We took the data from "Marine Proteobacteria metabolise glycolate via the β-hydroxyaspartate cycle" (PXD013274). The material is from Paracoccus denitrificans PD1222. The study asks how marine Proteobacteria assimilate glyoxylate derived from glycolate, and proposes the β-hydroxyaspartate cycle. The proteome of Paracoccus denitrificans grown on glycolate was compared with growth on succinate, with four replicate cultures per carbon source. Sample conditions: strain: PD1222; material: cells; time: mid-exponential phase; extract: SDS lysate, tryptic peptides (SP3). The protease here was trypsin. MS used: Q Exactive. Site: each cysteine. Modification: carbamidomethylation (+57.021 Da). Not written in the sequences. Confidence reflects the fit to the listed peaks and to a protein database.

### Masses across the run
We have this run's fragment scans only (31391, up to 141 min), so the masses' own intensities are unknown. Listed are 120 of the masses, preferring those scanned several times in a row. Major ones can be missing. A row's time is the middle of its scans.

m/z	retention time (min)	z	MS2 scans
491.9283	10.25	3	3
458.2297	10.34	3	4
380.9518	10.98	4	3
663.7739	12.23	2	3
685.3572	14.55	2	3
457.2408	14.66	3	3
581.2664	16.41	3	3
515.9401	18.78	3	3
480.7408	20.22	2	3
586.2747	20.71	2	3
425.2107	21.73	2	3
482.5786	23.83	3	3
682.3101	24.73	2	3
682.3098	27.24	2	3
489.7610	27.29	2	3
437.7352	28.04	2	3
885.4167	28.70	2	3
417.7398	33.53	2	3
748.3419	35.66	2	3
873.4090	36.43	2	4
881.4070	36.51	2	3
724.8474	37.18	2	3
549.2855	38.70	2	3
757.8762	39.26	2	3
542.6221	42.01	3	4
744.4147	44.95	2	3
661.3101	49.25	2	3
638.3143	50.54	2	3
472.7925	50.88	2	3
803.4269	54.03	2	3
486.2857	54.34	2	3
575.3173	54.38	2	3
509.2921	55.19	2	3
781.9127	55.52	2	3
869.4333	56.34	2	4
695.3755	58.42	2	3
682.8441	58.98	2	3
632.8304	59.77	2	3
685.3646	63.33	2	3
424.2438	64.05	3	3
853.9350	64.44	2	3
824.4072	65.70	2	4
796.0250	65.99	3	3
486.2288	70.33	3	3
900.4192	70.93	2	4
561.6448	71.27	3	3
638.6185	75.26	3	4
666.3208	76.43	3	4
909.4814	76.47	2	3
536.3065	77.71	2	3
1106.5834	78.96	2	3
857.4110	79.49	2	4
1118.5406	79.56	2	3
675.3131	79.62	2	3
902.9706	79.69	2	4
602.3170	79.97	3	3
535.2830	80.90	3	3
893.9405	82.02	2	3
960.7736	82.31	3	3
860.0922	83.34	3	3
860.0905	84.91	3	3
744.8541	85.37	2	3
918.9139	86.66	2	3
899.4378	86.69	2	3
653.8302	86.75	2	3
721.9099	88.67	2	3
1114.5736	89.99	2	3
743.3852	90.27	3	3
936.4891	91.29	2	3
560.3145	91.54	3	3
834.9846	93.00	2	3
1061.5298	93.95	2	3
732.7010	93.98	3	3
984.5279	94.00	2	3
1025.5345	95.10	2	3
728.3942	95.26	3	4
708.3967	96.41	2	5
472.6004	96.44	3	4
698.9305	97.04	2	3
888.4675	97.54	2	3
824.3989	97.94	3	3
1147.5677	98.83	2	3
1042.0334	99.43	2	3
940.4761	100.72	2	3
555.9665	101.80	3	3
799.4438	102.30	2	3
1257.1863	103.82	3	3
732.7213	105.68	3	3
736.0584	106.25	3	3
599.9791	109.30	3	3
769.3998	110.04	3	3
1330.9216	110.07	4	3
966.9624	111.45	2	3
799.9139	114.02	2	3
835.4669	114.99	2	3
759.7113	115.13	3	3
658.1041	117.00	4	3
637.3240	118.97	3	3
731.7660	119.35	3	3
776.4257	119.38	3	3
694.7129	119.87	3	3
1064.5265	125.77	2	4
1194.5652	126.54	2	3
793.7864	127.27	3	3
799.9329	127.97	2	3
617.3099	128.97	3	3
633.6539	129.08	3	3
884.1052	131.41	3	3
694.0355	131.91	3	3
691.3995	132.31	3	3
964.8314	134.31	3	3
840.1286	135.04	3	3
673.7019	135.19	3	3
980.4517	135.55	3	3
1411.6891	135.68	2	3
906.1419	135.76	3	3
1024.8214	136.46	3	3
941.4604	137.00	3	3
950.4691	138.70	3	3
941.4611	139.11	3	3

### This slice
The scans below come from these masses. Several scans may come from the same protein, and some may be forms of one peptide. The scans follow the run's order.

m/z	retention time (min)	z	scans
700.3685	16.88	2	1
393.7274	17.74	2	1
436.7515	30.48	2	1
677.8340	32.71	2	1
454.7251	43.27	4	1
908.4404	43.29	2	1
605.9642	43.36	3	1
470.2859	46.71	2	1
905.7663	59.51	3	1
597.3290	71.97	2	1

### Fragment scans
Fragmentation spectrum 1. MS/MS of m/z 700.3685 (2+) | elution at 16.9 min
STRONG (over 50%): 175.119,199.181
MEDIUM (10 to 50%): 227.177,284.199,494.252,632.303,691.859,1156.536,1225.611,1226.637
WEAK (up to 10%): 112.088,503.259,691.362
Peak assignments:
m/z 175.119: y1
m/z 503.259: y4
m/z 632.303: y5
m/z 494.252: y8²⁺
m/z 227.177: b2
m/z 284.199: b3
m/z 1225.611: b11
m/z 1156.536: y10-NH3
m/z 199.181: a2
m/z 691.362: prec-H2O²⁺
m/z 691.859: prec-NH3²⁺
m/z 112.088: Imm-R-NH3
Peptide: LLGEAQREQAER [almost certain, 98%]

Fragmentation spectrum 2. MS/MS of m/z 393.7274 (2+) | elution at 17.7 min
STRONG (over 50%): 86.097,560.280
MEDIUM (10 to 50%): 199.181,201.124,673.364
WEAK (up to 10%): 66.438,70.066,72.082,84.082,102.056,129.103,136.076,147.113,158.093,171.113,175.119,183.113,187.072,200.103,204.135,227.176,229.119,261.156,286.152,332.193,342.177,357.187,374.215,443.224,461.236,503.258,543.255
Peak assignments:
m/z 175.119: y1
m/z 374.215: y3
m/z 503.258: y4
m/z 560.280: y5
m/z 673.364: y6
m/z 227.176: b2
m/z 158.093: y1-NH3
m/z 286.152: y2-NH3
m/z 357.187: y3-NH3
m/z 543.255: y5-NH3
m/z 199.181: a2
m/z 171.113: LG internal
m/z 187.072: GE internal
m/z 200.103: AQ internal
m/z 86.097: Imm-L/I
m/z 102.056: Imm-E
Peptide: LLGEAQR [almost certain, 99%]

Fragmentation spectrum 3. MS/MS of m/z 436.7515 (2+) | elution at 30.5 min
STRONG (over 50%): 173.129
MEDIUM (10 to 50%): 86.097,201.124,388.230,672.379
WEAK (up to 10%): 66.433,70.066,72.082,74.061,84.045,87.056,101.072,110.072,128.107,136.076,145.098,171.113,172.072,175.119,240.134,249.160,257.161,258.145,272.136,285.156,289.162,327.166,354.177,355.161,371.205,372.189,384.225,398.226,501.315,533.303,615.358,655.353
Peak assignments:
m/z 175.119: y1
m/z 289.162: y2
m/z 388.230: y3
m/z 501.315: y4
m/z 615.358: y5
m/z 672.379: y6
m/z 201.124: b2
m/z 258.145: b3
m/z 372.189: b4
m/z 272.136: y2-NH3
m/z 371.205: y3-NH3
m/z 655.353: y6-NH3
m/z 240.134: b3-H2O
m/z 354.177: b4-H2O
m/z 355.161: b4-NH3
m/z 173.129: a2
m/z 171.113: LG internal
m/z 172.072: GN internal
m/z 285.156: LGN internal
m/z 384.225: GNIV internal
m/z 72.082: Imm-V
m/z 86.097: Imm-L/I
m/z 87.056: Imm-N
Peptide: SLGNIVNR [almost certain, 99%]

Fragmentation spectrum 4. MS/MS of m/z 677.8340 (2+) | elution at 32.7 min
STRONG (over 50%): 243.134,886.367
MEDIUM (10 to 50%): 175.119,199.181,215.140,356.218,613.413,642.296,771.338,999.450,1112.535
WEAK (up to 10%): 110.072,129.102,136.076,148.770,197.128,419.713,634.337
Peak assignments:
m/z 175.119: y1
m/z 642.296: y5
m/z 771.338: y6
m/z 886.367: y7
m/z 999.450: y8
m/z 1112.535: y9
m/z 243.134: b2
m/z 356.218: b3
m/z 215.140: a2
m/z 110.072: Imm-H
Peptide: LEIIDESENHR [almost certain, 99%]

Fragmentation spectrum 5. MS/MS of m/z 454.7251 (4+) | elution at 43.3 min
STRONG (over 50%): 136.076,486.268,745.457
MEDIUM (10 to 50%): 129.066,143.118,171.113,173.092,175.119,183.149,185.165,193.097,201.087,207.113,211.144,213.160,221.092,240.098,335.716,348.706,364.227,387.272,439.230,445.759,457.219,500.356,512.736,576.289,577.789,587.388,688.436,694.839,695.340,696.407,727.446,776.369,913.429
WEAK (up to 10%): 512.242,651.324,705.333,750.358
Peak assignments:
m/z 175.119: y1
m/z 439.230: y3
m/z 576.289: y4
m/z 705.333: y5
m/z 776.369: y6
m/z 913.429: y7
m/z 457.219: y7²⁺
m/z 577.789: y9²⁺
m/z 651.324: y10²⁺
m/z 694.839: y11²⁺
m/z 171.113: b2
m/z 512.736: y8-NH3²⁺
m/z 750.358: y12-NH3²⁺
m/z 143.118: a2
m/z 136.076: Imm-Y
m/z 695.340: y11²⁺ M+1
Peptide: VAEQSFLQHAEHYTR [almost certain, 99%]
Probably mixed in: YGTSLVIR (2+), giving b2 221.092, y3 387.272, y4 500.356, y5 587.388, y6 688.436, y7 745.457

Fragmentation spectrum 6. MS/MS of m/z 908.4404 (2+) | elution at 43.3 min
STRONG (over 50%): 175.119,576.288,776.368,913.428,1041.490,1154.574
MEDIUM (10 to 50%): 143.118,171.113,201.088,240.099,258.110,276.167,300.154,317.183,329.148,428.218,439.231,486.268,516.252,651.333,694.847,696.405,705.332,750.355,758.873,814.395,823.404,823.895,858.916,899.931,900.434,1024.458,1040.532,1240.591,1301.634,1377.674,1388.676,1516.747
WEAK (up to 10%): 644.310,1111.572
Same neutral mass as scan 5, in a different charge state and at about the same time. Recurring here: that scan's y1, y3, y4, y5, y6, y7, y10²⁺ and y11²⁺.
Peak assignments:
m/z 175.119: y1
m/z 276.167: y2
m/z 439.231: y3
m/z 576.288: y4
m/z 705.332: y5
m/z 776.368: y6
m/z 913.428: y7
m/z 1041.490: y8
m/z 1154.574: y9
m/z 1301.634: y10
m/z 651.333: y10²⁺
m/z 1388.676: y11
m/z 694.847: y11²⁺
m/z 1516.747: y12
m/z 758.873: y12²⁺
m/z 823.404: y13²⁺
m/z 858.916: y14²⁺
m/z 171.113: b2
m/z 300.154: b3
m/z 428.218: b4
m/z 1040.532: b9
m/z 1111.572: b10
m/z 1240.591: b11
m/z 1377.674: b12
m/z 1024.458: y8-NH3
m/z 750.355: y12-NH3²⁺
m/z 814.395: y13-H2O²⁺
m/z 644.310: b6-H2O
m/z 143.118: a2
m/z 899.931: prec-NH3²⁺
m/z 201.088: AE internal
m/z 240.099: EQ-H2O internal
m/z 258.110: EQ internal
m/z 329.148: AEQ internal
m/z 900.434: prec-NH3²⁺ M+1
Peptide: VAEQSFLQHAEHYTR [almost certain, 99%]

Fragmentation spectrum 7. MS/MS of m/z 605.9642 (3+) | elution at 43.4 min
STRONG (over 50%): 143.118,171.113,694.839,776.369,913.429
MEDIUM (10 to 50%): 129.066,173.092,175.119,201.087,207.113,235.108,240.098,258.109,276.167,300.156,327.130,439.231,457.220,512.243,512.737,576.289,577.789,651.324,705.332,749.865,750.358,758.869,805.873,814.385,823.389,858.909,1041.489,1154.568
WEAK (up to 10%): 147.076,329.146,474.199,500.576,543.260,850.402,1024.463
Same neutral mass as scan 5, at another charge and at about the same time. The peaks in common include scan 5's y4, y5, y6, y7, y7²⁺, y9²⁺, y10²⁺ and y11²⁺.
Peak assignments:
m/z 175.119: y1
m/z 276.167: y2
m/z 439.231: y3
m/z 576.289: y4
m/z 705.332: y5
m/z 776.369: y6
m/z 913.429: y7
m/z 457.220: y7²⁺
m/z 1041.489: y8
m/z 1154.568: y9
m/z 577.789: y9²⁺
m/z 651.324: y10²⁺
m/z 694.839: y11²⁺
m/z 758.869: y12²⁺
m/z 823.389: y13²⁺
m/z 858.909: y14²⁺
m/z 171.113: b2
m/z 300.156: b3
m/z 1024.463: y8-NH3
m/z 512.737: y8-NH3²⁺
m/z 749.865: y12-H2O²⁺
m/z 750.358: y12-NH3²⁺
m/z 814.385: y13-H2O²⁺
m/z 850.402: y14-NH3²⁺
m/z 512.243: b9-NH3²⁺
m/z 143.118: a2
m/z 173.092: AE-CO internal
m/z 201.087: AE internal
m/z 207.113: SF-CO internal
m/z 235.108: SF internal
m/z 240.098: EQ-H2O internal
m/z 258.109: EQ internal
m/z 329.146: AEQ internal
Peptide: VAEQSFLQHAEHYTR [almost certain, 99%]

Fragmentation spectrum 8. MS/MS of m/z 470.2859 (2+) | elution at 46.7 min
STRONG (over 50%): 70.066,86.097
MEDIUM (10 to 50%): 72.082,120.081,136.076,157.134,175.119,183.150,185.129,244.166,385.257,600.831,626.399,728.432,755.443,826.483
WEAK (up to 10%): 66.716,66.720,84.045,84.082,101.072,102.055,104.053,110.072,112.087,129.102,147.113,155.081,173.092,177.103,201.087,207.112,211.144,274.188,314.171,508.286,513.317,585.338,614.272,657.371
Peak assignments:
m/z 175.119: y1
m/z 385.257: y3
m/z 513.317: y4
m/z 626.399: y5
m/z 755.443: y6
m/z 826.483: y7
m/z 185.129: b2
m/z 314.171: b3
m/z 157.134: a2
m/z 173.092: AE-CO internal
m/z 183.150: PL-CO internal
m/z 201.087: AE internal
m/z 211.144: PL internal
m/z 70.066: Imm-P
m/z 84.045: Imm-E-H2O
m/z 86.097: Imm-L/I
m/z 101.072: Imm-Q
m/z 102.055: Imm-E
m/z 112.087: Imm-R-NH3
Peptide: LAELQPLR [almost certain, 99%]

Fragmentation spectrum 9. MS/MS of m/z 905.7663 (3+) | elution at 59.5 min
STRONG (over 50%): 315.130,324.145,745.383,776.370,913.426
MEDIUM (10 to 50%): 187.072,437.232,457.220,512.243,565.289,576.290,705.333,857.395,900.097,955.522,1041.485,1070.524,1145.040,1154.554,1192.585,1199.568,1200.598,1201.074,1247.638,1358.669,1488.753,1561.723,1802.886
Compared with scan 5, this peptide measures about 899.41 Da heavier. The peaks in common include that scan's y4, y5, y6, y7 and y7²⁺. Shifted by that mass: that scan's b2 to 1070.524 (b10 here).
Peak assignments:
m/z 576.290: y4
m/z 705.333: y5
m/z 776.370: y6
m/z 913.426: y7
m/z 457.220: y7²⁺
m/z 1041.485: y8
m/z 1201.074: y20²⁺
m/z 187.072: b2
m/z 315.130: b3
m/z 1070.524: b10
m/z 1199.568: b11
m/z 1561.723: b14
m/z 1802.886: b16
m/z 512.243: y8-H2O²⁺
m/z 1192.585: y20-NH3²⁺
m/z 900.097: prec-NH3³⁺
Peptide: DAQLSNDRVAEQSFLQHAEHYTR [highly likely, 90%]

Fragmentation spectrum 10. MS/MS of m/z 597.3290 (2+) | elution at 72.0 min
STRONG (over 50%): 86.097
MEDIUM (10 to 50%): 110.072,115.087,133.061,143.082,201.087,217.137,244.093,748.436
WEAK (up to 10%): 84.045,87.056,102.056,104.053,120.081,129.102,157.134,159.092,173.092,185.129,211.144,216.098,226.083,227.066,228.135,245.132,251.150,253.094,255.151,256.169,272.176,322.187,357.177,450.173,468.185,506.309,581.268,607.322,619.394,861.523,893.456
Peak assignments:
m/z 133.061: y1
m/z 251.150: b2
m/z 322.187: b3
m/z 506.309: b5
m/z 619.394: b6
m/z 748.436: b7
m/z 861.523: b8
m/z 244.093: y2-H2O
m/z 157.134: AL-CO internal
m/z 173.092: AE-CO internal
m/z 185.129: AL internal
m/z 201.087: AE internal
m/z 84.045: Imm-E-H2O
m/z 86.097: Imm-L/I
m/z 87.056: Imm-N
m/z 102.056: Imm-E
m/z 110.072: Imm-H
Peptide: IHALALELAEN [almost certain, 99%]

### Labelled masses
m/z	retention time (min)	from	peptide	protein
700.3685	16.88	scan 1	LLGEAQREQAER	DUF4167 domain-containing protein (A1B0G3)
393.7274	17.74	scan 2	LLGEAQR	DUF4167 domain-containing protein (A1B0G3)
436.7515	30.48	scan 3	SLGNIVNR	DUF4167 domain-containing protein (A1B0G3)
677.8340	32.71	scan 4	LEIIDESENHR	BolA family protein (A1B376)
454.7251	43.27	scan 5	VAEQSFLQHAEHYTR	DUF4167 domain-containing protein (A1B0G3)
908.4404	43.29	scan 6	VAEQSFLQHAEHYTR	DUF4167 domain-containing protein (A1B0G3)
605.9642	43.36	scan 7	VAEQSFLQHAEHYTR	DUF4167 domain-containing protein (A1B0G3)
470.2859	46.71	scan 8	LAELQPLR	BolA family protein (A1B376)
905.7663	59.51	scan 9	DAQLSNDRVAEQSFLQHAEHYTR	DUF4167 domain-containing protein (A1B0G3)
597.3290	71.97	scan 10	IHALALELAEN	BolA family protein (A1B376)

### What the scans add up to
- Scans 1, 2, 3, 5, 6, 7 and 9: 5 peptides of DUF4167 domain-containing protein (Pden_0896, A1B0G3). These scans cover residues 17-24 and 52-86 of its 262 residues.
- Scans 4, 8 and 10: 3 peptides of BolA family protein (Pden_1875, A1B376). These scans cover residues 10-28 and 73-83 of its 83 residues.